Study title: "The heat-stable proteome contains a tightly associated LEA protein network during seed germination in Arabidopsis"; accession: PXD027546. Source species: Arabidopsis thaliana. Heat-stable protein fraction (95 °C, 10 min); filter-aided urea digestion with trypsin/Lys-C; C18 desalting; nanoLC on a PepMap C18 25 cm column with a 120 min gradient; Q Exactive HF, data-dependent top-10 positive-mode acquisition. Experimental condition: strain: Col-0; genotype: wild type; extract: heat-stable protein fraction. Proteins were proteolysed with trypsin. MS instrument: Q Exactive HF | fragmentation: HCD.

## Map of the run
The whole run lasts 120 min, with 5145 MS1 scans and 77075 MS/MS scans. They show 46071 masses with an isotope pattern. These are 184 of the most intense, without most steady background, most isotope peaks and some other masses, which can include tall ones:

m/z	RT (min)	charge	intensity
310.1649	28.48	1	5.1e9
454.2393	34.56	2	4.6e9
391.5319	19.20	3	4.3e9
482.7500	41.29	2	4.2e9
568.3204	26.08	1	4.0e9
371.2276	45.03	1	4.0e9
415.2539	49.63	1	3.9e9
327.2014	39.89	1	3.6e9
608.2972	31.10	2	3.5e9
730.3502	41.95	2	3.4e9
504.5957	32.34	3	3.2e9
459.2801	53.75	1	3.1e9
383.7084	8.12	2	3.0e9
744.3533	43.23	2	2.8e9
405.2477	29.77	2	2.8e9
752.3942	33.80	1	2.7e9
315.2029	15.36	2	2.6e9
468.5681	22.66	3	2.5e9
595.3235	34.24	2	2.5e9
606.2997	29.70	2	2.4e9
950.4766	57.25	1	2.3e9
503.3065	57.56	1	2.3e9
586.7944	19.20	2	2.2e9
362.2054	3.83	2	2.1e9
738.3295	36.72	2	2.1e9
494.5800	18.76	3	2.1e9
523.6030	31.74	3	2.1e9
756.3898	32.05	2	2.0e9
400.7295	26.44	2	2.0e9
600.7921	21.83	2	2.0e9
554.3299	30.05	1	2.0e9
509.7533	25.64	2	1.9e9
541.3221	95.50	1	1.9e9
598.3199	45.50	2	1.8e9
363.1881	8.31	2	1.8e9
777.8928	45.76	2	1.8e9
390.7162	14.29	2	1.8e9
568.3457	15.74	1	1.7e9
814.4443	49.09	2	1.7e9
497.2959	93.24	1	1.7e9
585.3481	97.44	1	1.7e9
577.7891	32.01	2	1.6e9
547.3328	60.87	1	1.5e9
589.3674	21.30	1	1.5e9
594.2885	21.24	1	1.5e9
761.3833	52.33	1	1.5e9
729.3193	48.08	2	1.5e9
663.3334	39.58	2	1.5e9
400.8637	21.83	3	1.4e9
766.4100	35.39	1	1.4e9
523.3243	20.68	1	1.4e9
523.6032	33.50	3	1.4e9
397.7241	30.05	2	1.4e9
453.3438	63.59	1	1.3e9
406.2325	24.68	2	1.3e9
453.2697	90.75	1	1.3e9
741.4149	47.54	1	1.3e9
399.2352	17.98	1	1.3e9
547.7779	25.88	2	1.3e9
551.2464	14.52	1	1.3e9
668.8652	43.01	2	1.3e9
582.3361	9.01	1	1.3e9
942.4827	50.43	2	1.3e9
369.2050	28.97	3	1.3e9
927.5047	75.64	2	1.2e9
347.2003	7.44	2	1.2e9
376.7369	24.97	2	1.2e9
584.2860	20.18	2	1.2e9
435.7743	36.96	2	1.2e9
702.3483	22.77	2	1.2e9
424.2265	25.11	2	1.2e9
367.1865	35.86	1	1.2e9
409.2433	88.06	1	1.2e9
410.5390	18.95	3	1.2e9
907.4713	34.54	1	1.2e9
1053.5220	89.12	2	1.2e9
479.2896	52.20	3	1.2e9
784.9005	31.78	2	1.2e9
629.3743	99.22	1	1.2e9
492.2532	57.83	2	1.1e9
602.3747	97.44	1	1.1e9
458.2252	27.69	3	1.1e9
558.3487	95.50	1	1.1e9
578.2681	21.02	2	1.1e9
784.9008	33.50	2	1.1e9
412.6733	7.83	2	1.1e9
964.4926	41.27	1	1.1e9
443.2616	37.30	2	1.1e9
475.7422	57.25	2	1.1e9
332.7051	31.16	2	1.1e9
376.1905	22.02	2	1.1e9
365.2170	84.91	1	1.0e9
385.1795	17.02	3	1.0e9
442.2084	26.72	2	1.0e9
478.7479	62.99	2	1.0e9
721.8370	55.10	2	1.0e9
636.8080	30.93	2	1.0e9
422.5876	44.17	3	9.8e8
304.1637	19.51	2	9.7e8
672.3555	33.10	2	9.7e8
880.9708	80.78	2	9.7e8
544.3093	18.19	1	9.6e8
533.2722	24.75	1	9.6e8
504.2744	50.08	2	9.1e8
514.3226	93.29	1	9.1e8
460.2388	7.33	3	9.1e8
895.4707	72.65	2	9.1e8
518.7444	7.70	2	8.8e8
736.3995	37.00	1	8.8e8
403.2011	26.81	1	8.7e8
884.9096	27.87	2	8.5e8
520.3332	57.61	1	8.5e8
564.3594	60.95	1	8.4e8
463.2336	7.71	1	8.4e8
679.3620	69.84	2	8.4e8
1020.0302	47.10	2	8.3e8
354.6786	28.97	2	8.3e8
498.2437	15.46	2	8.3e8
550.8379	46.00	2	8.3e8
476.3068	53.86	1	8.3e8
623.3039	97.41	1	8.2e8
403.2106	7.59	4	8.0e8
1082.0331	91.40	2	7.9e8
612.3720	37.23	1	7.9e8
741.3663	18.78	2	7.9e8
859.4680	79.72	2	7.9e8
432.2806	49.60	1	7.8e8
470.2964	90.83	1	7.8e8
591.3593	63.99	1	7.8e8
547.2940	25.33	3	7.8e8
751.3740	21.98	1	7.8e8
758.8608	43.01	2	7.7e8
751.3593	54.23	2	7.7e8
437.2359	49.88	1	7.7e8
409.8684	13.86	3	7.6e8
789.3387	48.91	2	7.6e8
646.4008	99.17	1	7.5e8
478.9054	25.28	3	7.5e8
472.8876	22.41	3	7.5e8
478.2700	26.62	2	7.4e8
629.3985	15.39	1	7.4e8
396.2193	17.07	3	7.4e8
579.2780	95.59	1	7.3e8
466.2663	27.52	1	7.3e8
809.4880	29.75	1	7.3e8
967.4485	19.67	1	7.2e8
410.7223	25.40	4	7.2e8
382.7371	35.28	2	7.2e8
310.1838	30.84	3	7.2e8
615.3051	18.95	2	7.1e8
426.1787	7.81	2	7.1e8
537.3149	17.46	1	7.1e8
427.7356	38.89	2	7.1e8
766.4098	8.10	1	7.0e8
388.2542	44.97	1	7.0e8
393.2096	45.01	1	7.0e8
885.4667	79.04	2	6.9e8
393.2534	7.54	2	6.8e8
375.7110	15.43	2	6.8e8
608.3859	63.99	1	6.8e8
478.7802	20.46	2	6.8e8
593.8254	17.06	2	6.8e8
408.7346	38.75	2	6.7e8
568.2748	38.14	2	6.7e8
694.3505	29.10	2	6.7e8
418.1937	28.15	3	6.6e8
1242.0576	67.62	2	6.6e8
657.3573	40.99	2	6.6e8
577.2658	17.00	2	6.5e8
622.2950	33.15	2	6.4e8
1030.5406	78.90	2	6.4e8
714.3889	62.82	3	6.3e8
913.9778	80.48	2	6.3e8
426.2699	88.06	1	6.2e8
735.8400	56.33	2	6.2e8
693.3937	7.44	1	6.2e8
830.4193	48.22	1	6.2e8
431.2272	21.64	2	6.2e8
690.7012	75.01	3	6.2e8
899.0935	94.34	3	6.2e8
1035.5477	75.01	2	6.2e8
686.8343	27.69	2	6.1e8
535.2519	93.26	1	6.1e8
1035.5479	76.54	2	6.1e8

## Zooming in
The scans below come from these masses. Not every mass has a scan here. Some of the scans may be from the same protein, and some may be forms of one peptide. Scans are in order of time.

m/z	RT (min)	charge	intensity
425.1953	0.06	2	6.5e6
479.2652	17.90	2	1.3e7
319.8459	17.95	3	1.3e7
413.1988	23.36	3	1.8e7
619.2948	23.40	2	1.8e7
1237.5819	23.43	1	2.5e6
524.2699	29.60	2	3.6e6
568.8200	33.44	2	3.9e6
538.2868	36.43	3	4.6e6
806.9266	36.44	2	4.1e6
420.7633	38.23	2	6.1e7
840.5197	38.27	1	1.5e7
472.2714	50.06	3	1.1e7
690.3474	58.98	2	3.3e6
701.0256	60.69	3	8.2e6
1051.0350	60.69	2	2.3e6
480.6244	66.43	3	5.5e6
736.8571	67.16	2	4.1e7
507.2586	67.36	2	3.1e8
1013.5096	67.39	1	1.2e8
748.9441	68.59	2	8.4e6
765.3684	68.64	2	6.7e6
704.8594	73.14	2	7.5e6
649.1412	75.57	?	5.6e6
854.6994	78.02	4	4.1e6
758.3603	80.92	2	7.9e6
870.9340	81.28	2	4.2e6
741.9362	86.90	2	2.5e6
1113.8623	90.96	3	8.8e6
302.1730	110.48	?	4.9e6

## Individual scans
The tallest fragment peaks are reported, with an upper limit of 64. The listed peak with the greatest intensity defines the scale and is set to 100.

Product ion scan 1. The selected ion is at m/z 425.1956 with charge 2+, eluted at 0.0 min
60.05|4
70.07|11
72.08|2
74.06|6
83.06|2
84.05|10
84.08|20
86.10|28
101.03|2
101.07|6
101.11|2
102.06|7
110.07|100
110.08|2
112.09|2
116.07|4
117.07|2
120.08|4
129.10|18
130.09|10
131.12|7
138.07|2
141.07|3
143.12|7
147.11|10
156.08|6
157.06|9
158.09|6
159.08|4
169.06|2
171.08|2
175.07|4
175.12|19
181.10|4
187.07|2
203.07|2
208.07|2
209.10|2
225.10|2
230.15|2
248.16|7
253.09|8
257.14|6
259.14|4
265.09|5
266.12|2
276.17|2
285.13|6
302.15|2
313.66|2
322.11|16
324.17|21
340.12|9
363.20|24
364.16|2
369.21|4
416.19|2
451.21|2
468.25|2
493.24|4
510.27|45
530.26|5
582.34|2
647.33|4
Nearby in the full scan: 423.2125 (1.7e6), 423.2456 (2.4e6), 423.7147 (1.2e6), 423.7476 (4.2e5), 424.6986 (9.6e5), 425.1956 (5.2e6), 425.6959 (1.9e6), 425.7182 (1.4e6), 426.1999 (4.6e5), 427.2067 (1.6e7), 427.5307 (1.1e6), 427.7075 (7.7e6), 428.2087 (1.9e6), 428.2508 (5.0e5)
Sequence: SDHFSTR
Est. probability: 98%
From: 12S seed storage protein CRD (CRD, Q9ZWA9)
Fragment matches:
ion	m/z
a1	60.05
immonium T	74.06
immonium H	110.07
immonium R-NH3	112.09
immonium F	120.08
y1-NH3	158.09
a2	175.07
y1	175.12
b2	203.07
internal DH-CO	225.10
internal DH	253.09
internal HF-CO	257.14
y2-NH3	259.14
y2	276.17
internal HF	285.13
b3-H2O	322.11
y5(2+)	324.17
b3	340.12
y3	363.20
prec-H2O(2+)	416.19
y4-NH3	493.24
y4	510.27
y5	647.33

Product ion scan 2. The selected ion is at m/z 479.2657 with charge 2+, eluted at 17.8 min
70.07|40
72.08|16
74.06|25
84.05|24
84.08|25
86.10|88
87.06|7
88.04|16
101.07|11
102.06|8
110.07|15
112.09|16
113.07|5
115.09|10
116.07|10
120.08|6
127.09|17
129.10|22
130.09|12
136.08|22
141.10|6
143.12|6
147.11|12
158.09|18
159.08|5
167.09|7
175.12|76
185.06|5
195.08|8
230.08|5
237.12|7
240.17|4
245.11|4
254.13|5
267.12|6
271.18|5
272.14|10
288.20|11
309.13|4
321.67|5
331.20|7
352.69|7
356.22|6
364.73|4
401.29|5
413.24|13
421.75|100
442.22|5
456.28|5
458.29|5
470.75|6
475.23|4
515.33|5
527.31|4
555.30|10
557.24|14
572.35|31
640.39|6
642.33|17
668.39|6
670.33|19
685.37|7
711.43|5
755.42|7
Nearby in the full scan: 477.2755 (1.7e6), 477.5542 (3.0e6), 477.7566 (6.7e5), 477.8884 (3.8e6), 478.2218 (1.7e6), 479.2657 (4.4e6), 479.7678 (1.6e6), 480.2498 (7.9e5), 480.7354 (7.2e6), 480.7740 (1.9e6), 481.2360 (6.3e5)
Sequence: DNRGNIIR
Est. probability: 99%
From: 12S seed storage protein CRD (CRD, Q9ZWA9)
Fragment matches:
ion	m/z
immonium L/I	86.10
immonium N	87.06
a1	88.04
immonium R-NH3	112.09
y1-NH3	158.09
y1	175.12
b2	230.08
y2-NH3	271.18
y2	288.20
y6-NH3(2+)	356.22
y6(2+)	364.73
y3	401.29
y7-NH3(2+)	413.24
y7(2+)	421.75
internal NRGN	442.22
prec-NH3(2+)	470.75
y4	515.33
b5	557.24
y5	572.35
a6	642.33
b6	670.33
y6-NH3	711.43

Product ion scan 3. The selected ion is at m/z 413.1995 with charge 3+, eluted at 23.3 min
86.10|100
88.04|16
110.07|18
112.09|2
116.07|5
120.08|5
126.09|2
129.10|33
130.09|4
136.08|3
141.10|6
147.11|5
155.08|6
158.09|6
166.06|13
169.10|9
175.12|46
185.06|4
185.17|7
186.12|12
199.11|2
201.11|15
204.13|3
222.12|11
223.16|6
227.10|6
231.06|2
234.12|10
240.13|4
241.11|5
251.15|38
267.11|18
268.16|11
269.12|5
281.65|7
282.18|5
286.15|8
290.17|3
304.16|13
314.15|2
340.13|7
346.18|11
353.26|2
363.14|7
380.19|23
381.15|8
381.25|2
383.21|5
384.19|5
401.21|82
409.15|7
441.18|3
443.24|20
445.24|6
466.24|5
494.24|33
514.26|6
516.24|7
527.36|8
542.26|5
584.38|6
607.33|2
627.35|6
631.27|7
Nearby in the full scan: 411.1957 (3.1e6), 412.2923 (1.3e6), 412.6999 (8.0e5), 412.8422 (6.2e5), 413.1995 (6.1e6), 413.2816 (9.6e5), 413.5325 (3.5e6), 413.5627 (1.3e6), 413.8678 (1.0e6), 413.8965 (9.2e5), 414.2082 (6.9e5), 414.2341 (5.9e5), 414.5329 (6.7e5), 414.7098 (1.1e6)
Sequence: IHENIDDPER
Est. probability: 99%
From: 12S seed storage protein CRD (CRD, Q9ZWA9)
Fragment matches:
ion	m/z
immonium L/I	86.10
immonium D	88.04
immonium H	110.07
immonium R-NH3	112.09
y1-NH3	158.09
y1	175.12
internal PE-CO	199.11
y3(2+)	201.11
a2	223.16
internal PE	227.10
internal DD	231.06
b2	251.15
y2-H2O	286.15
y2	304.16
internal HEN-H2O	363.14
b3	380.19
internal HEN	381.15
y3-H2O	383.21
y3-NH3	384.19
y3	401.21
a4	466.24
b4	494.24
y4	516.24
b5	607.33
y5	631.27

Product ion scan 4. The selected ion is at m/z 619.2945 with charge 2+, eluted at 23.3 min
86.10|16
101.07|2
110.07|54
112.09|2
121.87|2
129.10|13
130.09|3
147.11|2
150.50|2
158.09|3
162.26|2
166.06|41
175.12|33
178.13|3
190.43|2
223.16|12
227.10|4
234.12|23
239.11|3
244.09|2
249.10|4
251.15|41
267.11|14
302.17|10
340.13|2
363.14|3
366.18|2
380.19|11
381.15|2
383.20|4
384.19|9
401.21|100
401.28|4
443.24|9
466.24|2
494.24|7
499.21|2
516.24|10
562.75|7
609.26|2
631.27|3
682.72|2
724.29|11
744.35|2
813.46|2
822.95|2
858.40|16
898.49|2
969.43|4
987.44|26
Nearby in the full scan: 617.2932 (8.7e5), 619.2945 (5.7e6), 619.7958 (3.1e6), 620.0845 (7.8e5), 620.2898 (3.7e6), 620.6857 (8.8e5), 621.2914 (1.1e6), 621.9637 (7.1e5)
Same neutral mass as scan 3, in a different charge state and at about the same time. The peaks in common include that scan's b2, b3, b4, y1, y3, y4 and y5.
Sequence: IHENIDDPER
Est. probability: 99%
From: 12S seed storage protein CRD (CRD, Q9ZWA9)
Fragment matches:
ion	m/z
immonium L/I	86.10
immonium H	110.07
immonium R-NH3	112.09
y1-NH3	158.09
y1	175.12
a2	223.16
internal PE	227.10
internal HE-CO	239.11
internal EN	244.09
internal HE-H2O	249.10
b2	251.15
internal HE	267.11
internal HEN-H2O	363.14
b3	380.19
internal HEN	381.15
y3-H2O	383.20
y3-NH3	384.19
y3	401.21
a4	466.24
b4	494.24
y4-NH3	499.21
y4	516.24
y9(2+)	562.75
y5	631.27
y6	744.35
y7	858.40
y8-H2O	969.43
y8	987.44

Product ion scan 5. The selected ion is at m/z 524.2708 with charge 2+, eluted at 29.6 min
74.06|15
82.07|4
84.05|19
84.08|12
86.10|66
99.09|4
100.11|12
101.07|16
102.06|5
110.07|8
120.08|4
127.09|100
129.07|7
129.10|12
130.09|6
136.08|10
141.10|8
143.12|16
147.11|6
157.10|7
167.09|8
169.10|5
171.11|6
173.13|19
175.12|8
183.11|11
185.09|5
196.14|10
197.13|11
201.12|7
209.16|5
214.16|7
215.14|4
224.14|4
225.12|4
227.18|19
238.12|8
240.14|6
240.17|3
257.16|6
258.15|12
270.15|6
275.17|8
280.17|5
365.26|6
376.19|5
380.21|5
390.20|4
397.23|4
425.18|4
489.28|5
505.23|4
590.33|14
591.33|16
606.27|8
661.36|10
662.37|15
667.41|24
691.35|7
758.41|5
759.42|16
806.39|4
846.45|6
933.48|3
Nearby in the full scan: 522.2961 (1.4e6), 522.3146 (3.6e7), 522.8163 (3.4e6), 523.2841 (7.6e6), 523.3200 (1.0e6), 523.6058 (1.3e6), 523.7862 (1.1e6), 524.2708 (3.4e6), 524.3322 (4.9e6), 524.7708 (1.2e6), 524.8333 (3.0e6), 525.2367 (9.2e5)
Sequence: QLSLTDDQK
Est. probability: 99%
From: Acyl carrier protein 5, chloroplastic (ACP5, O04652)
Fragment matches:
ion	m/z
immonium T	74.06
immonium Q-NH3	84.05
immonium K-NH3	84.08
immonium L/I	86.10
a1	101.07
y1-H2O	129.10
y1-NH3	130.09
y1	147.11
a2	214.16
b2-H2O	224.14
b2-NH3	225.12
y2-H2O	257.16
y2-NH3	258.15
y2	275.17
y3	390.20
y4	505.23
y5	606.27
y7	806.39
Probably mixed in: LSSPATLNSR [z=2] - y1 175.12, b2 201.12, y3 376.19, y4 489.28, y5 590.33, y6 661.36, y7 758.41

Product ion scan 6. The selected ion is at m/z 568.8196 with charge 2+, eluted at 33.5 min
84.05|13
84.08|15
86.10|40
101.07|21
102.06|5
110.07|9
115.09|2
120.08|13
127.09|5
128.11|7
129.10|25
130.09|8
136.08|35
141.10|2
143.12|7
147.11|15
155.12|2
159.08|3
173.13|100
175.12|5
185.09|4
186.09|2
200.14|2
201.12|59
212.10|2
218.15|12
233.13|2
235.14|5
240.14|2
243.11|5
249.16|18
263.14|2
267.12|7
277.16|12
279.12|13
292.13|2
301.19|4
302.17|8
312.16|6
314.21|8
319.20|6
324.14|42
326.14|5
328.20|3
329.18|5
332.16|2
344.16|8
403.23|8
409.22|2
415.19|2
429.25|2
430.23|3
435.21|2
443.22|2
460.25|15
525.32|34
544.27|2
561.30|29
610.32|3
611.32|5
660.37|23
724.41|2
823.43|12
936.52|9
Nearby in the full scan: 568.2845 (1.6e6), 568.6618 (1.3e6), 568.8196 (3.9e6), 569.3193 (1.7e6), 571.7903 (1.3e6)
Sequence: TVLYVTGGQAK
Est. probability: 99%
From: 12S seed storage protein CRD (CRD, Q9ZWA9)
Fragment matches:
ion	m/z
immonium Q-NH3	84.05
immonium K-NH3	84.08
immonium L/I	86.10
immonium Q	101.07
y1-H2O	129.10
y1-NH3	130.09
immonium Y	136.08
y1	147.11
internal TG	159.08
a2	173.13
internal GQ	186.09
y2-H2O	200.14
b2	201.12
y2	218.15
internal YV-CO	235.14
internal GGQ	243.11
internal LY-CO	249.16
internal YV	263.14
internal LY	277.16
b3	314.21
y3-H2O	328.20
y3-NH3	329.18
internal TGGQ	344.16
y4	403.23
y5-NH3	443.22
y5	460.25
y6-NH3	544.27
y6	561.30
y7	660.37
y8	823.43
y9	936.52

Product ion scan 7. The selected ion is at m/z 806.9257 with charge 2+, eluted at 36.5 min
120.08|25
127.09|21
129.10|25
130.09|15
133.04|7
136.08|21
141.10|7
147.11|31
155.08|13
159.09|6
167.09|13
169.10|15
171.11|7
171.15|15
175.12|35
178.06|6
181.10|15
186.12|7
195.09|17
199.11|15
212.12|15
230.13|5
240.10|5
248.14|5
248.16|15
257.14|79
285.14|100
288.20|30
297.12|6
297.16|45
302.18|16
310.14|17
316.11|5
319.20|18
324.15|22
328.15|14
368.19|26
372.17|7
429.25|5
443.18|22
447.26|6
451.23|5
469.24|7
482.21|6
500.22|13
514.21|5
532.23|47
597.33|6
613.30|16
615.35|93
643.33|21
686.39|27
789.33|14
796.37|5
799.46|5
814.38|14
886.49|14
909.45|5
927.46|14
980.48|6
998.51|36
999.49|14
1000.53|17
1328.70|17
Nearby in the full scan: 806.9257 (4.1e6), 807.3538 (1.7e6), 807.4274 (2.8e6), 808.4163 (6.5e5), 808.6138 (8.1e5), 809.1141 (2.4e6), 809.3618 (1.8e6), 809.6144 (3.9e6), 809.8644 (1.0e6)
Sequence: HFSQINSLAPAQATK
Est. probability: 99%
From: 12S seed storage protein CRD (CRD, Q9ZWA9)
Fragment matches:
ion	m/z
immonium F	120.08
y1-H2O	129.10
y1-NH3	130.09
internal AP-CO	141.10
y1	147.11
internal AP	169.10
y2	248.16
a2	257.14
b2	285.14
internal PAQ	297.16
y3-NH3	302.18
y3	319.20
internal APAQ	368.19
b3	372.17
y4-H2O	429.25
y4	447.26
internal PAQAT	469.24
b4-H2O	482.21
b4	500.22
y6-H2O	597.33
b5	613.30
y6	615.35
y7	686.39
b7-H2O	796.37
y8	799.46
b7	814.38
y9	886.49
b8-H2O	909.45
b8	927.46
b9-H2O	980.48
b9	998.51
y10	1000.53
y13	1328.70

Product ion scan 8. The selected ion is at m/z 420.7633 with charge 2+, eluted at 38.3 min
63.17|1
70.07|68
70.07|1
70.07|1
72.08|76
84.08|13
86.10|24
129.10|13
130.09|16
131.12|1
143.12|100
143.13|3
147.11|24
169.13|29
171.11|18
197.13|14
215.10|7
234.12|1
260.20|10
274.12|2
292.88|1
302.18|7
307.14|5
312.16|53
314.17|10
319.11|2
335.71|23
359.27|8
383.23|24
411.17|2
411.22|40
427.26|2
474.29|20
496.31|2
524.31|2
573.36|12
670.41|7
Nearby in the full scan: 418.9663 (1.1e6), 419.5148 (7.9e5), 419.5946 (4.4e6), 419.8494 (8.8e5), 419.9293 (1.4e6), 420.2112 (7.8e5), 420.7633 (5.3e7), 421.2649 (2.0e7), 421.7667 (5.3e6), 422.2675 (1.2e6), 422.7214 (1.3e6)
Sequence: AVPVDVIK
Est. probability: 99%
From: 12S seed storage protein CRD (CRD, Q9ZWA9)
Fragment matches:
ion	m/z
immonium P	70.07
immonium V	72.08
immonium K-NH3	84.08
immonium L/I	86.10
y1-H2O	129.10
y1-NH3	130.09
a2	143.12
y1	147.11
internal VP-CO	169.13
b2	171.11
internal VP	197.13
internal VD	215.10
y2	260.20
internal PVD	312.16
internal VDV	314.17
y6(2+)	335.71
y3	359.27
internal VPVD	411.22
internal VDVI	427.26
y4	474.29
internal PVDVI	524.31
y5	573.36
y6	670.41

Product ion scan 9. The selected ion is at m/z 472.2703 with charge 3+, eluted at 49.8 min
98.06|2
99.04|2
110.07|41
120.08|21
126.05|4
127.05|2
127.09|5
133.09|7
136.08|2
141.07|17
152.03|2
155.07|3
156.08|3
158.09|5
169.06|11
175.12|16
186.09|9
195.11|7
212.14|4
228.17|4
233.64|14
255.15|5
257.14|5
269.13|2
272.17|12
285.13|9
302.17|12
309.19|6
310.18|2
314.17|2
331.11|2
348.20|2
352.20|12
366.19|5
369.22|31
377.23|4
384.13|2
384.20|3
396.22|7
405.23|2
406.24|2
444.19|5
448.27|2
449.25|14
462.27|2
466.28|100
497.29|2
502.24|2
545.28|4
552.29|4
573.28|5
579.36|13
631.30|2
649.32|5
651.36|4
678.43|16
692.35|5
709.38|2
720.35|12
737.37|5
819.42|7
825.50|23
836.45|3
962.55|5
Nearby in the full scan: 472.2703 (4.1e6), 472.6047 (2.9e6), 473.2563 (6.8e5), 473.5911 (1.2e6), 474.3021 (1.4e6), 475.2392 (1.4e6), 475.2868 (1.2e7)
Sequence: ANGPLHFVIPPPR
Est. probability: 99%
From: 12S seed storage protein CRD (CRD, Q9ZWA9)
Fragment matches:
ion	m/z
immonium H	110.07
immonium F	120.08
a2	158.09
b2-NH3	169.06
y1	175.12
b2	186.09
internal PP	195.11
y4(2+)	233.64
y2-NH3	255.15
internal HF-CO	257.14
internal NGP	269.13
y2	272.17
internal HF	285.13
internal PLH	348.20
y3-NH3	352.20
y3	369.22
internal HFV	384.20
internal GPLH	405.23
y4-H2O	448.27
y4-NH3	449.25
y4	466.28
internal LHFV	497.29
b6-NH3	573.28
y5	579.36
y6	678.43
a7	709.38
b7-NH3	720.35
b7	737.37
b8-NH3	819.42
y7	825.50
b8	836.45
y8	962.55

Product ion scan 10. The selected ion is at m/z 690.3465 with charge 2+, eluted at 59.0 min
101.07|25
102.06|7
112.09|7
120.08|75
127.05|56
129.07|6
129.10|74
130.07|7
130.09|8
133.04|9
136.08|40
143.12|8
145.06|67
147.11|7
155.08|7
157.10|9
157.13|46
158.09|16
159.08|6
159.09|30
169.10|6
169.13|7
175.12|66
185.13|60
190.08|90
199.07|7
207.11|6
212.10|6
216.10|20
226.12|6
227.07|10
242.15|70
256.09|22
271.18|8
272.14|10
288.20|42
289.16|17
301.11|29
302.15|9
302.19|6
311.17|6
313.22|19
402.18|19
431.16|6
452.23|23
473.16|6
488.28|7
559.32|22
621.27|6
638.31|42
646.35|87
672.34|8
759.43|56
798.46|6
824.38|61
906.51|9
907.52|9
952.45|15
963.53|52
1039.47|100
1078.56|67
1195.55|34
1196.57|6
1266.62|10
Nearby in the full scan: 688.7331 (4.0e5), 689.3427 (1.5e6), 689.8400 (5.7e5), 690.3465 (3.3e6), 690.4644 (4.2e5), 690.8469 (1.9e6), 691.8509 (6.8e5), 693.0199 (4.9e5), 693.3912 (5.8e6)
Sequence: LAGVSQWWYNR
Est. probability: 99%
From: 12S seed storage protein CRD (CRD, Q9ZWA9)
Fragment matches:
ion	m/z
immonium Q	101.07
immonium R-NH3	112.09
immonium Y	136.08
a2	157.13
y1-NH3	158.09
immonium W	159.09
y1	175.12
b2	185.13
b3	242.15
y2-NH3	272.14
y2	289.16
internal SQW	402.18
y3	452.23
y4-NH3	621.27
y4	638.31
y5	824.38
y6	952.45
y7	1039.47
y9	1195.55

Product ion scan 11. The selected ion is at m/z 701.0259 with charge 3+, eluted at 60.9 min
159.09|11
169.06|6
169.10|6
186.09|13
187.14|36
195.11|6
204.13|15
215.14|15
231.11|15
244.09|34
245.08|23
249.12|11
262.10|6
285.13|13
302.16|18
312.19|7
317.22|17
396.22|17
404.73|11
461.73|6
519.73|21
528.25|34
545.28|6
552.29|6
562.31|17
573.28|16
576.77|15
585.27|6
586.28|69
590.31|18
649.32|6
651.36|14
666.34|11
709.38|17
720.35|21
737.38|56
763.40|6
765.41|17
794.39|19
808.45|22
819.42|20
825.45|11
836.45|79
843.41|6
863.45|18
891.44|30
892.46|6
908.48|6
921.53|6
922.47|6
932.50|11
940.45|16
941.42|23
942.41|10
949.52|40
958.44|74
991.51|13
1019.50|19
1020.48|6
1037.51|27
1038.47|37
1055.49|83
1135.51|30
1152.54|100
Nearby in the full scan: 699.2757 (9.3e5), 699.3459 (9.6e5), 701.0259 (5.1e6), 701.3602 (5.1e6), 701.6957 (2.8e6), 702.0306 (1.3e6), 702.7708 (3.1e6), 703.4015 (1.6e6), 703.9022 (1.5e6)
Compared with scan 9, this peptide measures about 686.27 Da heavier. The peaks in common include that scan's b2, b7 and b8. Moved by the same mass, divided by the ion's charge: that scan's y2 to 958.44 (y7 here), y3 to 1055.49 (y8 here), y4 to 1152.54 (y9 here), y4(2+) to 576.77 (y9(2+) here).
Sequence: ANGPLHFVIPPPREWQQD
Est. probability: 90%
From: 12S seed storage protein CRD (CRD, Q9ZWA9)
Fragment matches:
ion	m/z
immonium W	159.09
b2-NH3	169.06
b2	186.09
internal PP	195.11
y2-H2O	244.09
y2-NH3	245.08
y2	262.10
internal HF	285.13
y8-NH3(2+)	519.73
y8(2+)	528.25
a6	562.31
b6-NH3	573.28
y9(2+)	576.77
b6	590.31
internal PPREW	666.34
a7	709.38
b7-NH3	720.35
b7	737.38
a8	808.45
b8-NH3	819.42
b8	836.45
a9	921.53
b9-NH3	932.50
y7-NH3	941.42
b9	949.52
y7	958.44
y8-NH3	1038.47
y8	1055.49
y9-NH3	1135.51
y9	1152.54

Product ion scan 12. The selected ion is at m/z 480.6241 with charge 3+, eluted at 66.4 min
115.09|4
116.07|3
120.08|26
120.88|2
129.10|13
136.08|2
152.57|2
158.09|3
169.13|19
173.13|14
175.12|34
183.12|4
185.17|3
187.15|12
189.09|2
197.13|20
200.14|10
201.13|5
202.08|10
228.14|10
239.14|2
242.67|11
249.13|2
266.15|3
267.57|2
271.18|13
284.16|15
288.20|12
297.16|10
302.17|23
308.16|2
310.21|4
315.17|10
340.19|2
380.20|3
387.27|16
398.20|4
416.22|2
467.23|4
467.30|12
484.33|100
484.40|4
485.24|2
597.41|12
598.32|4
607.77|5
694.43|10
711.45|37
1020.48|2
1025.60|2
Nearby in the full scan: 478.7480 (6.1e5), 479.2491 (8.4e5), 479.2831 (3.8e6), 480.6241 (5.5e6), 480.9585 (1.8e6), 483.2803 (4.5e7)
Sequence: ISTLNSLNLPVLR
Est. probability: 99%
From: 12S seed storage protein CRD (CRD, Q9ZWA9)
Fragment matches:
ion	m/z
y1-NH3	158.09
internal PV-CO	169.13
a2	173.13
y1	175.12
b2-H2O	183.12
internal ST	189.09
internal PV	197.13
internal LN-CO	200.14
b2	201.13
internal NS	202.08
internal LN	228.14
y4(2+)	242.67
y2-NH3	271.18
b3-H2O	284.16
y2	288.20
internal LNS-H2O	297.16
b3	302.17
internal LPV	310.21
internal LNS	315.17
y3	387.27
internal STLN	416.22
y4-NH3	467.30
y4	484.33
y5	597.41
b6-H2O	598.32
y6-NH3	694.43
y6	711.45
y9	1025.60

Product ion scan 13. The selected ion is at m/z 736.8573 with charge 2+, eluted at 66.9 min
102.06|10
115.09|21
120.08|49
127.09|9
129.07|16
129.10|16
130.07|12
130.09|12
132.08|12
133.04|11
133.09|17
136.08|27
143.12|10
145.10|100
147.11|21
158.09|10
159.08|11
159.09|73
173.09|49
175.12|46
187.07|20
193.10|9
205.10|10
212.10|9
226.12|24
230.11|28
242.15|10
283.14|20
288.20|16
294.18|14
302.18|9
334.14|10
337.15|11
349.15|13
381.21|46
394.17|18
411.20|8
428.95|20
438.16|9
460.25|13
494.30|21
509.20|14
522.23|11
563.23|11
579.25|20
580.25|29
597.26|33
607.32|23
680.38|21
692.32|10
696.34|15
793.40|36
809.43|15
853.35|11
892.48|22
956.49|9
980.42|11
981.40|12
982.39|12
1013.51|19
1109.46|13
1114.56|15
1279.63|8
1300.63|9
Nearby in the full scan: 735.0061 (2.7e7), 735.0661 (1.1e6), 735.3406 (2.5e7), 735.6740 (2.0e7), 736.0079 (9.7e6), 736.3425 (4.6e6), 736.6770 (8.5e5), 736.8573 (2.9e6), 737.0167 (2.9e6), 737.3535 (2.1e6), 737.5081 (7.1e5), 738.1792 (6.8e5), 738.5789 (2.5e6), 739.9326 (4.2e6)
Sequence: TAGETGFEWISFK
Est. probability: 99%
From: 12S seed storage protein CRD (CRD, Q9ZWA9)
Fragment matches:
ion	m/z
immonium E	102.06
immonium F	120.08
internal AG	129.07
y1-H2O	129.10
y1-NH3	130.09
a2	145.10
y1	147.11
internal TG	159.08
immonium W	159.09
b2	173.09
internal GE	187.07
internal GF	205.10
b3-H2O	212.10
b3	230.11
y2	294.18
internal GFE	334.14
y3	381.21
y4	494.30
y5	680.38
y6	809.43
y7	956.49
y8	1013.51
y9	1114.56
y11	1300.63

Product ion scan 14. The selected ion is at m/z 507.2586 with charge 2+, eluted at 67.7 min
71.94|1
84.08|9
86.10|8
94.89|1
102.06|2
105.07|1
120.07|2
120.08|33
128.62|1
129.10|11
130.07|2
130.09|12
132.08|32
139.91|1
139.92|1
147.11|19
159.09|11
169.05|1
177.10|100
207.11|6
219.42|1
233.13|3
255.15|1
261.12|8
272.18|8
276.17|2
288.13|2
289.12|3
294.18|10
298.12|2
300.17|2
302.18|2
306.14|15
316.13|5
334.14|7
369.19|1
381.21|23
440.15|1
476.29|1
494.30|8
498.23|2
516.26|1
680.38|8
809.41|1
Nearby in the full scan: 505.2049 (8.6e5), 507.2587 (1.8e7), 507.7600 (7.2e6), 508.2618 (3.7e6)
Compared with scan 13, the neutral mass is about 459.20 Da lighter. The peaks in common include scan 13's y1, y2, y3, y4 and y5.
Sequence: GFEWISFK
Est. probability: 99%
From: 12S seed storage protein CRD (CRD, Q9ZWA9)
Fragment matches:
ion	m/z
immonium K-NH3	84.08
immonium L/I	86.10
immonium E	102.06
immonium F	120.08
y1-H2O	129.10
y1-NH3	130.09
y1	147.11
immonium W	159.09
a2	177.10
internal WI-CO	272.18
y2-H2O	276.17
y2	294.18
internal WI	300.17
a3	306.14
b3-H2O	316.13
b3	334.14
y3	381.21
y4	494.30
y5	680.38

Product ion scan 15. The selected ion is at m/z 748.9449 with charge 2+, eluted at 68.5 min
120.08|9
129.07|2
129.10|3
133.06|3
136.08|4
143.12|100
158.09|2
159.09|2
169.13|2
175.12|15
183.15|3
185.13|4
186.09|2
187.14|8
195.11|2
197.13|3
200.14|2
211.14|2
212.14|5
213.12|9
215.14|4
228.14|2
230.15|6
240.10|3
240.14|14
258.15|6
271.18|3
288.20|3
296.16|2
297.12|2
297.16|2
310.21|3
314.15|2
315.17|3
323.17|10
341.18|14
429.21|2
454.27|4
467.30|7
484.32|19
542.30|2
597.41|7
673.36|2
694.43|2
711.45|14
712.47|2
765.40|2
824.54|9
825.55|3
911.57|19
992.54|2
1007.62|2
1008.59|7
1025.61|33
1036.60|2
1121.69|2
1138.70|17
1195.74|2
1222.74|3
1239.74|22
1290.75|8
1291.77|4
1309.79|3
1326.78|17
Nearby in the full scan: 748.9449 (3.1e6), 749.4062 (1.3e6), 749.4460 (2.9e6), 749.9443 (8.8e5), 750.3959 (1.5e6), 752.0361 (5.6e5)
Against scan 12, this peptide measures about 57.02 Da heavier. Recurring here: that scan's y1, y2, y4, y5, y6 and y9. Moved by the same mass: scan 12's b2 to 258.15.
Sequence: [Carbamidomethyl]-ISTLNSLNLPVLR
Est. probability: 85%
From: 12S seed storage protein CRD (CRD, Q9ZWA9)
Fragment matches:
ion	m/z
a1	143.12
y1-NH3	158.09
internal PV-CO	169.13
y1	175.12
internal LP-CO	183.15
internal TL-CO	187.14
internal PV	197.13
internal LN-CO	200.14
internal LP	211.14
internal TL	215.14
internal LN	228.14
a2	230.15
b2-H2O	240.14
b2	258.15
y2-NH3	271.18
y2	288.20
internal LNS-H2O	297.16
internal LPV	310.21
internal LNS	315.17
b3-H2O	341.18
internal NSLN	429.21
b4-H2O	454.27
y4-NH3	467.30
y4	484.32
y5	597.41
y6-NH3	694.43
y6	711.45
y7	824.54
y8	911.57
y9-NH3	1008.59
y9	1025.61
y10	1138.70
y11	1239.74
y12	1326.78

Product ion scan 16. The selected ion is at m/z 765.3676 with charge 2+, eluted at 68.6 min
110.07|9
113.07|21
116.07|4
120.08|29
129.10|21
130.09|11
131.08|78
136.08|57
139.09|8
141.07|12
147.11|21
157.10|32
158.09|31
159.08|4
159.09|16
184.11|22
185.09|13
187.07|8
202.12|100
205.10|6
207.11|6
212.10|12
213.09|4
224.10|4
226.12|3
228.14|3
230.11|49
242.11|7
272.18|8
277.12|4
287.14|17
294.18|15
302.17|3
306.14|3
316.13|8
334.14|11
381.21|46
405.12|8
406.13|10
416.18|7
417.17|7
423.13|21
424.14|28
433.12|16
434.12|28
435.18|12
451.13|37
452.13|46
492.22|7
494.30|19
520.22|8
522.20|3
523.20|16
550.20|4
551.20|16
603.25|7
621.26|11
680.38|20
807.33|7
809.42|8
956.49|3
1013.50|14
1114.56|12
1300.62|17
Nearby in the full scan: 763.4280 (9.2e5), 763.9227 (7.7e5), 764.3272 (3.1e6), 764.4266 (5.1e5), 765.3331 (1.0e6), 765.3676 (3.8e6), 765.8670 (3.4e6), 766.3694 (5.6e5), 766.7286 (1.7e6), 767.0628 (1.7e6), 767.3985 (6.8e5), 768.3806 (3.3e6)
Relative to scan 13, the neutral mass is about 57.02 Da heavier. The peaks in common include scan 13's y3, y4, y5, y6, y7, y8, y9 and y11. Shifted by that mass: scan 13's b2 to 230.11, b3 to 287.14.
Sequence: [Carbamidomethyl]-TAGETGFEWISFK
Est. probability: 85%
From: 12S seed storage protein CRD (CRD, Q9ZWA9)
Fragment matches:
ion	m/z
immonium F	120.08
y1-H2O	129.10
y1-NH3	130.09
a1	131.08
y1	147.11
b1	159.08
immonium W	159.09
internal GE	187.07
a2	202.12
internal GF	205.10
b2-H2O	212.10
b2	230.11
internal FE	277.12
b3	287.14
y2	294.18
internal TGF	306.14
internal EW	316.13
internal GFE	334.14
y3	381.21
b4	416.18
y4	494.30
internal GFEW	520.22
y5	680.38
y6	809.42
y7	956.49
y8	1013.50
y9	1114.56
y11	1300.62

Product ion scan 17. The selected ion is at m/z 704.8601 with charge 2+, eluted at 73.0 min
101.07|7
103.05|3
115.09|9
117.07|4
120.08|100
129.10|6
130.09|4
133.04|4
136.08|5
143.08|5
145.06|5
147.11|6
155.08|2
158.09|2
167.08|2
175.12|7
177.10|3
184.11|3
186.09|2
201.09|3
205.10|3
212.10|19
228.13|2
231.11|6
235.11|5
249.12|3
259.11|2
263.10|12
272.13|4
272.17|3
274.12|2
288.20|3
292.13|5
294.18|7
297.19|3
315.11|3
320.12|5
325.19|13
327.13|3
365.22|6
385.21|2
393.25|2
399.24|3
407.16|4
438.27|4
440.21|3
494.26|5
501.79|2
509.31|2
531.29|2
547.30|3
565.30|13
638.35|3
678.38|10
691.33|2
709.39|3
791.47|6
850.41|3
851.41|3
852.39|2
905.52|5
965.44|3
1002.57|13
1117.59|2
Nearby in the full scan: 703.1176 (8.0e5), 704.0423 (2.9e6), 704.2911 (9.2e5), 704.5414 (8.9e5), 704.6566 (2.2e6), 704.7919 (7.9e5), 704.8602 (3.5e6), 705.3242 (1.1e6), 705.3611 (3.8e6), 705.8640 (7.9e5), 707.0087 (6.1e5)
Sequence: SGFDPNIIAEAFK
Est. probability: 99%
From: 12S seed storage protein CRD (CRD, Q9ZWA9)
Fragment matches:
ion	m/z
a2	117.07
immonium F	120.08
y1-H2O	129.10
y1-NH3	130.09
b2	145.06
y1	147.11
internal GF-CO	177.10
internal PN-CO	184.11
internal AE	201.09
internal GF	205.10
internal PN	212.10
internal NI	228.13
internal FD-CO	235.11
internal FD	263.10
internal AEA	272.13
b3-H2O	274.12
b3	292.13
y2	294.18
internal GFD	320.12
internal PNI	325.19
internal DPN	327.13
y3	365.22
internal IAEA	385.21
b4	407.16
internal PNII	438.27
internal DPNI	440.21
y4	494.26
y9(2+)	501.79
internal PNIIA	509.31
y5	565.30
internal PNIIAE	638.35
y6	678.38
y7	791.47
y8	905.52
y9	1002.57
y10	1117.59

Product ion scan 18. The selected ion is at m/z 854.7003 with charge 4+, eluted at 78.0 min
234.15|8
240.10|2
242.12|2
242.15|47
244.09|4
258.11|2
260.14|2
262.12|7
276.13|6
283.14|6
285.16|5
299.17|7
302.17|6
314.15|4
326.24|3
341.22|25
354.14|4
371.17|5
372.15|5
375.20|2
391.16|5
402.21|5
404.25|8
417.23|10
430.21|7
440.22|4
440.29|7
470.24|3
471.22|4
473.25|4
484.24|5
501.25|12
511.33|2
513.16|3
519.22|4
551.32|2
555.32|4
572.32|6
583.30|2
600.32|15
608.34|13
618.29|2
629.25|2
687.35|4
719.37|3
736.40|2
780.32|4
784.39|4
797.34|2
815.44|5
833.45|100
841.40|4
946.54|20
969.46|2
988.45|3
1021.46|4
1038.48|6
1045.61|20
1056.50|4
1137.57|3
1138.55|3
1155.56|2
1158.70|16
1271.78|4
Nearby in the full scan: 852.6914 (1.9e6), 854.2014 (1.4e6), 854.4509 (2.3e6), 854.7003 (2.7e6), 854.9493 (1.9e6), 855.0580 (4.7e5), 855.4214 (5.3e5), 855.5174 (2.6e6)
Sequence: IQVVDDNGQSVFNEQVGQGQIIVIPQGFAVSK isolated at M+2
Est. probability: 98%
From: 12S seed storage protein CRD (CRD, Q9ZWA9)
Fragment matches:
ion	m/z
y2	234.15
internal EQ-H2O	240.10
b2	242.15
internal NE	244.09
internal EQ	258.11
internal FN	262.12
internal GFA	276.13
internal PQG	283.14
internal QVG	285.16
internal GQI	299.17
internal QGQ	314.15
internal IIV	326.24
b3	341.22
internal NEQ-H2O	354.14
internal GQGQ	371.17
internal NEQ	372.15
internal GFAV	375.20
internal FNE	391.16
y4	404.25
y8(2+)	417.23
internal PQGF	430.21
b4	440.29
internal NEQV	471.22
internal FNEQ	519.22
y5	551.32
b5	555.32
internal PQGFAV	600.32
y6	608.34
y7-NH3	719.37
y7	736.40
b7	784.39
y8-H2O	815.44
y8	833.45
b8	841.40
y9	946.54
b9	969.46
b10-H2O	1038.48
y10	1045.61
b10	1056.50
b11-H2O	1137.57
b11-NH3	1138.55
b11	1155.56
y11	1158.70
y12	1271.78

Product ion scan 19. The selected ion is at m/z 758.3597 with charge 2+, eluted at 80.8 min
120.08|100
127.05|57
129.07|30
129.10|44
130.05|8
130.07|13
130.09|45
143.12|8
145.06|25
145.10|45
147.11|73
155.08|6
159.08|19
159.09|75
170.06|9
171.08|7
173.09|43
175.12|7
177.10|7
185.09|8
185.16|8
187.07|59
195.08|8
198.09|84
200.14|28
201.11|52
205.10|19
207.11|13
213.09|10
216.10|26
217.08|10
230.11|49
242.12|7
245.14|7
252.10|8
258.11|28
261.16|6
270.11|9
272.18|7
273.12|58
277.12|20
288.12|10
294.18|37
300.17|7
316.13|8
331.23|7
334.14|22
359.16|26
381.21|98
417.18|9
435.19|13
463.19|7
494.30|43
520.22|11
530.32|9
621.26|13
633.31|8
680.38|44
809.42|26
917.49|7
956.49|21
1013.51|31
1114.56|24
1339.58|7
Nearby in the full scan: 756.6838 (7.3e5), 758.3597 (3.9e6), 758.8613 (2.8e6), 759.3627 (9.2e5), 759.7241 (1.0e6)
Relative to scan 13, this peptide measures about 43.00 Da heavier. Shared peaks include scan 13's y2, y3, y4, y5, y6, y7, y8 and y9. Moved by the same mass: that scan's b2 to 216.10, b3 to 273.12.
Sequence: [Carbamyl]-TAGETGFEWISFK
Est. probability: 90%
From: 12S seed storage protein CRD (CRD, Q9ZWA9)
Fragment matches:
ion	m/z
immonium F	120.08
internal AG	129.07
y1-H2O	129.10
y1-NH3	130.09
b1	145.06
y1	147.11
internal TG	159.08
immonium W	159.09
internal GF-CO	177.10
internal GE	187.07
b2-H2O	198.09
internal GF	205.10
b2	216.10
internal AGE	258.11
internal WI-CO	272.18
b3	273.12
internal FE	277.12
y2	294.18
internal WI	300.17
internal EW	316.13
internal GFE	334.14
internal AGET	359.16
y3	381.21
internal ETGF	435.19
y4	494.30
internal GFEW	520.22
y5	680.38
y6	809.42
y7	956.49
y8	1013.51
y9	1114.56

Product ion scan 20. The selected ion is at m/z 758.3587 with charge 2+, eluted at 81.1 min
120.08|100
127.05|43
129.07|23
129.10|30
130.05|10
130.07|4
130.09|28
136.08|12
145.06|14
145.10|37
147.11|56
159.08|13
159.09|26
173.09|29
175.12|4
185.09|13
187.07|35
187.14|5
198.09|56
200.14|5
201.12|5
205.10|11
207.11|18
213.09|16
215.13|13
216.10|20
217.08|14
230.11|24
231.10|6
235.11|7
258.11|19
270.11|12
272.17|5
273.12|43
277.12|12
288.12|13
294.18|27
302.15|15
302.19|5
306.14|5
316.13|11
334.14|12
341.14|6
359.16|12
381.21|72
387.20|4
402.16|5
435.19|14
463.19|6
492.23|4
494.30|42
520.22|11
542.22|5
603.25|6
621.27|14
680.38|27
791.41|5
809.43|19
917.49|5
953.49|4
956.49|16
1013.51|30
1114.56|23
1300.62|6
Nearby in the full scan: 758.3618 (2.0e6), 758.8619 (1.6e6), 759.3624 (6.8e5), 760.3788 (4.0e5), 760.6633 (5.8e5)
Same precursor as scan 19 and at about the same time. Shared peaks include scan 19's y2, y3, y4, y5, y6, y7, y8 and y9.
Sequence: [Carbamyl]-TAGETGFEWISFK
Est. probability: 90%
From: 12S seed storage protein CRD (CRD, Q9ZWA9)
Fragment matches:
ion	m/z
immonium F	120.08
internal AG	129.07
y1-H2O	129.10
y1-NH3	130.09
b1	145.06
y1	147.11
internal TG	159.08
immonium W	159.09
internal GE	187.07
b2-H2O	198.09
internal IS	201.12
internal GF	205.10
internal SF-CO	207.11
internal ET-H2O	213.09
b2	216.10
internal ET	231.10
internal SF	235.11
internal AGE	258.11
internal GET-H2O	270.11
b3	273.12
internal FE	277.12
internal GET	288.12
y2	294.18
internal TGF	306.14
internal EW	316.13
internal GFE	334.14
internal AGET	359.16
y3	381.21
internal WIS	387.20
b4	402.16
internal ETGF	435.19
y4	494.30
internal GFEW	520.22
b6-H2O	542.22
y5	680.38
y6-H2O	791.41
y6	809.43
y7	956.49
y8	1013.51
y9	1114.56
y11	1300.62

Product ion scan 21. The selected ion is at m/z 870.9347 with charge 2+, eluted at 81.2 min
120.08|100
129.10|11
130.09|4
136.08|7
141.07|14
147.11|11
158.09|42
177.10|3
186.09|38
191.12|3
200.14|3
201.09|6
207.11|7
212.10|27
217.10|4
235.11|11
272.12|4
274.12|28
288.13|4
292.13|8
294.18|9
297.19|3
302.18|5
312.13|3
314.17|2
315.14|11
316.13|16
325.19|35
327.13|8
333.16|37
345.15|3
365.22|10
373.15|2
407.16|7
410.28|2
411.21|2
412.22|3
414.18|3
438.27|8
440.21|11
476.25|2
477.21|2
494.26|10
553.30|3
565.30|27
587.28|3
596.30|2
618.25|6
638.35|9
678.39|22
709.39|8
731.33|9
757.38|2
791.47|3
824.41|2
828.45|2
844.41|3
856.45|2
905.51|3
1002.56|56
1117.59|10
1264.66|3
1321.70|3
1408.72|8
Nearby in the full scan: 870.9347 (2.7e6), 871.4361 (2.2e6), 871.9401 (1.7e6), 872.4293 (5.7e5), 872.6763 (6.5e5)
Relative to scan 17, the neutral mass is about 332.15 Da heavier. Shared peaks include scan 17's y3, y4, y5, y6, y7, y8, y9 and y10. Moved by the same mass: that scan's b2 to 477.21 (b5 here).
Sequence: NAFSGFDPNIIAEAFK
Est. probability: 99%
From: 12S seed storage protein CRD (CRD, Q9ZWA9)
Fragment matches:
ion	m/z
immonium F	120.08
y1-H2O	129.10
y1-NH3	130.09
y1	147.11
a2	158.09
b2	186.09
internal AE	201.09
internal FS-CO	207.11
internal PN	212.10
internal FS-H2O	217.10
internal FS	235.11
internal AEA	272.12
internal FSG-H2O	274.12
internal FSG	292.13
y2	294.18
internal IAE	314.17
b3-H2O	315.14
b3-NH3	316.13
internal PNI	325.19
internal DPN	327.13
b3	333.16
y3	365.22
internal SGFD	407.16
internal PNII	438.27
internal DPNI	440.21
y4-H2O	476.25
b5	477.21
y4	494.26
y5	565.30
internal PNIIAE	638.35
y6	678.39
y7	791.47
y8	905.51
y9	1002.56
y10	1117.59
y11	1264.66
y13	1408.72

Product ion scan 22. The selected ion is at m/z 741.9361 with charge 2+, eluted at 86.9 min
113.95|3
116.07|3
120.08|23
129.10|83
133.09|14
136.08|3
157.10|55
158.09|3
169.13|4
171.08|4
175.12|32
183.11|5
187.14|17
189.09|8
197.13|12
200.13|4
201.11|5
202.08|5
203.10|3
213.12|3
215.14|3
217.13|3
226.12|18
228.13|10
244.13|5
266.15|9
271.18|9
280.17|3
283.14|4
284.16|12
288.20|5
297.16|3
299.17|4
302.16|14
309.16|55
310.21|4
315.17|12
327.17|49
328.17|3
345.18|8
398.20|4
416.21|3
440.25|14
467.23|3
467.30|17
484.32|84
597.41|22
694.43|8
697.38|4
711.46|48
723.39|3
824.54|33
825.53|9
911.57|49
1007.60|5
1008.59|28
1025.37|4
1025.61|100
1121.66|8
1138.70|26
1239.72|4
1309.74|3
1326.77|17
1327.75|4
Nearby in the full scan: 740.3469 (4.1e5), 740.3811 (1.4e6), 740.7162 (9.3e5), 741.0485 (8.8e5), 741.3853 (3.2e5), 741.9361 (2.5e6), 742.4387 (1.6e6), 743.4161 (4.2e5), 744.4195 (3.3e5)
Compared with scan 12, this peptide measures about 43.01 Da heavier. Recurring here: scan 12's y1, y2, y4, y5, y6 and y9. Moved by the same mass: that scan's b2 to 244.13, b3 to 345.18.
Sequence: [Carbamyl]-ISTLNSLNLPVLR
Est. probability: 90%
From: 12S seed storage protein CRD (CRD, Q9ZWA9)
Fragment matches:
ion	m/z
a1	129.10
b1	157.10
y1-NH3	158.09
internal PV-CO	169.13
internal ST-H2O	171.08
y1	175.12
internal TL-CO	187.14
internal ST	189.09
internal PV	197.13
internal NS	202.08
internal TL	215.14
b2-H2O	226.12
internal LN	228.13
b2	244.13
y2-NH3	271.18
y2	288.20
internal LNS-H2O	297.16
internal LPV	310.21
internal LNS	315.17
b3-H2O	327.17
b3	345.18
internal STLN	416.21
b4-H2O	440.25
y4-NH3	467.30
y4	484.32
y5	597.41
y6-NH3	694.43
y6	711.46
y7	824.54
y8	911.57
y9-H2O	1007.60
y9-NH3	1008.59
y9	1025.61
y10-NH3	1121.66
y10	1138.70
y12	1326.77

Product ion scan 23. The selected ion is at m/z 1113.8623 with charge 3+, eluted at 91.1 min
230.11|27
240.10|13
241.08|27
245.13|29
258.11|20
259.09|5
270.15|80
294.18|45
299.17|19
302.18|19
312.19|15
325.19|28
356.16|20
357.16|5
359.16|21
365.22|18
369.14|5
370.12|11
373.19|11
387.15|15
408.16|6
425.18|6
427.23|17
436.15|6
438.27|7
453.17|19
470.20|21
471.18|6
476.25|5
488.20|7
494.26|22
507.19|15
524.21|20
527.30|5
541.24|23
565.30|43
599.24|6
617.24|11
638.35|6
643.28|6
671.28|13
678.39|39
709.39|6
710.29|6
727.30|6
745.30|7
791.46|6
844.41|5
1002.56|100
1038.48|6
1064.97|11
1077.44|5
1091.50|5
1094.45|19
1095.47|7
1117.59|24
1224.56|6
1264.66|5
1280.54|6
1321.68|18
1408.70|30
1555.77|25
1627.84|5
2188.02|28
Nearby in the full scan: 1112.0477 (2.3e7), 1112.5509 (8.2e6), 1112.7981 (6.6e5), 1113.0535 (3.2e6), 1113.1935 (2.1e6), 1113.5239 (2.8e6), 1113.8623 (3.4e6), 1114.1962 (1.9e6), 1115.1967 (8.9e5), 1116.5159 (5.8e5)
Sequence: TQEEEQPLTWPSGNNAFSGFDPNIIAEAFK isolated at M+2
Est. probability: 98%
From: 12S seed storage protein CRD (CRD, Q9ZWA9)
Fragment matches:
ion	m/z
b2	230.11
internal QE-H2O	240.10
internal EE-H2O	241.08
internal QE	258.11
internal EE	259.09
y2	294.18
internal PLT	312.19
internal PNI	325.19
internal PSGN	356.16
b3	359.16
y3	365.22
internal QEE-H2O	369.14
internal QEE	387.15
internal PNII	438.27
y4-H2O	476.25
b4	488.20
y4	494.26
internal PSGNNA	541.24
y5	565.30
b5-H2O	599.24
b5	617.24
internal PNIIAE	638.35
y6	678.39
b6-H2O	727.30
b6	745.30
y7	791.46
y9	1002.56
b9-H2O	1038.48
y10	1117.59
b10-H2O	1224.56
y11	1264.66
y12	1321.68
y13	1408.70
y14	1555.77

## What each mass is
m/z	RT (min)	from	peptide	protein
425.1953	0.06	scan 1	SDHFSTR	CRD
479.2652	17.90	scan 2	DNRGNIIR	CRD
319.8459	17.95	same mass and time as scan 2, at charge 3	DNRGNIIR	CRD
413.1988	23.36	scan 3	IHENIDDPER	CRD
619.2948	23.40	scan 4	IHENIDDPER	CRD
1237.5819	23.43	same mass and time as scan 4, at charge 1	IHENIDDPER	CRD
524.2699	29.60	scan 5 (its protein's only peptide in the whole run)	QLSLTDDQK	ACP5 (rests on one peptide)
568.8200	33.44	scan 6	TVLYVTGGQAK	CRD
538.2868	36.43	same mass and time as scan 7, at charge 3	HFSQINSLAPAQATK	CRD
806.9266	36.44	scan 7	HFSQINSLAPAQATK	CRD
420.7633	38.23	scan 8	AVPVDVIK	CRD
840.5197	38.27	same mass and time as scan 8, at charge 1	AVPVDVIK	CRD
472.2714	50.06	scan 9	ANGPLHFVIPPPR	CRD
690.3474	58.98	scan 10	LAGVSQWWYNR	CRD
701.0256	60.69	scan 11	ANGPLHFVIPPPREWQQD	CRD
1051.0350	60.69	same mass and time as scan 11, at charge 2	ANGPLHFVIPPPREWQQD	CRD
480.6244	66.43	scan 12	ISTLNSLNLPVLR	CRD
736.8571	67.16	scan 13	TAGETGFEWISFK	CRD
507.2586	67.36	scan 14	GFEWISFK	CRD
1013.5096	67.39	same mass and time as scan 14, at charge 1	GFEWISFK	CRD
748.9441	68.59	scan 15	[Carbamidomethyl]-ISTLNSLNLPVLR	CRD
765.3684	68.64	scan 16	[Carbamidomethyl]-TAGETGFEWISFK	CRD
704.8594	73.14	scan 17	SGFDPNIIAEAFK	CRD
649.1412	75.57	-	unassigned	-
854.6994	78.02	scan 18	IQVVDDNGQSVFNEQVGQGQIIVIPQGFAVSK isolated at M+2	CRD
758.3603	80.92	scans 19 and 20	[Carbamyl]-TAGETGFEWISFK	CRD
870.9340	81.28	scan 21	NAFSGFDPNIIAEAFK	CRD
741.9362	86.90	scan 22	[Carbamyl]-ISTLNSLNLPVLR	CRD
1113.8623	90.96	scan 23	TQEEEQPLTWPSGNNAFSGFDPNIIAEAFK isolated at M+2	CRD
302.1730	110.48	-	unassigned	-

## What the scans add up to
- Scans 1, 2, 3, 4, 6, 7, 8, 9, 10, 11, 12, 13, 14, 15, 16, 17, 18, 19, 20, 21, 22 and 23: 16 peptides of 12S seed storage protein CRD (CRD, Q9ZWA9). These scans cover residues 37-51, 154-164, 198-227, 241-266, 281-297, 301-313, 340-395 and 414-421 of its 451 residues.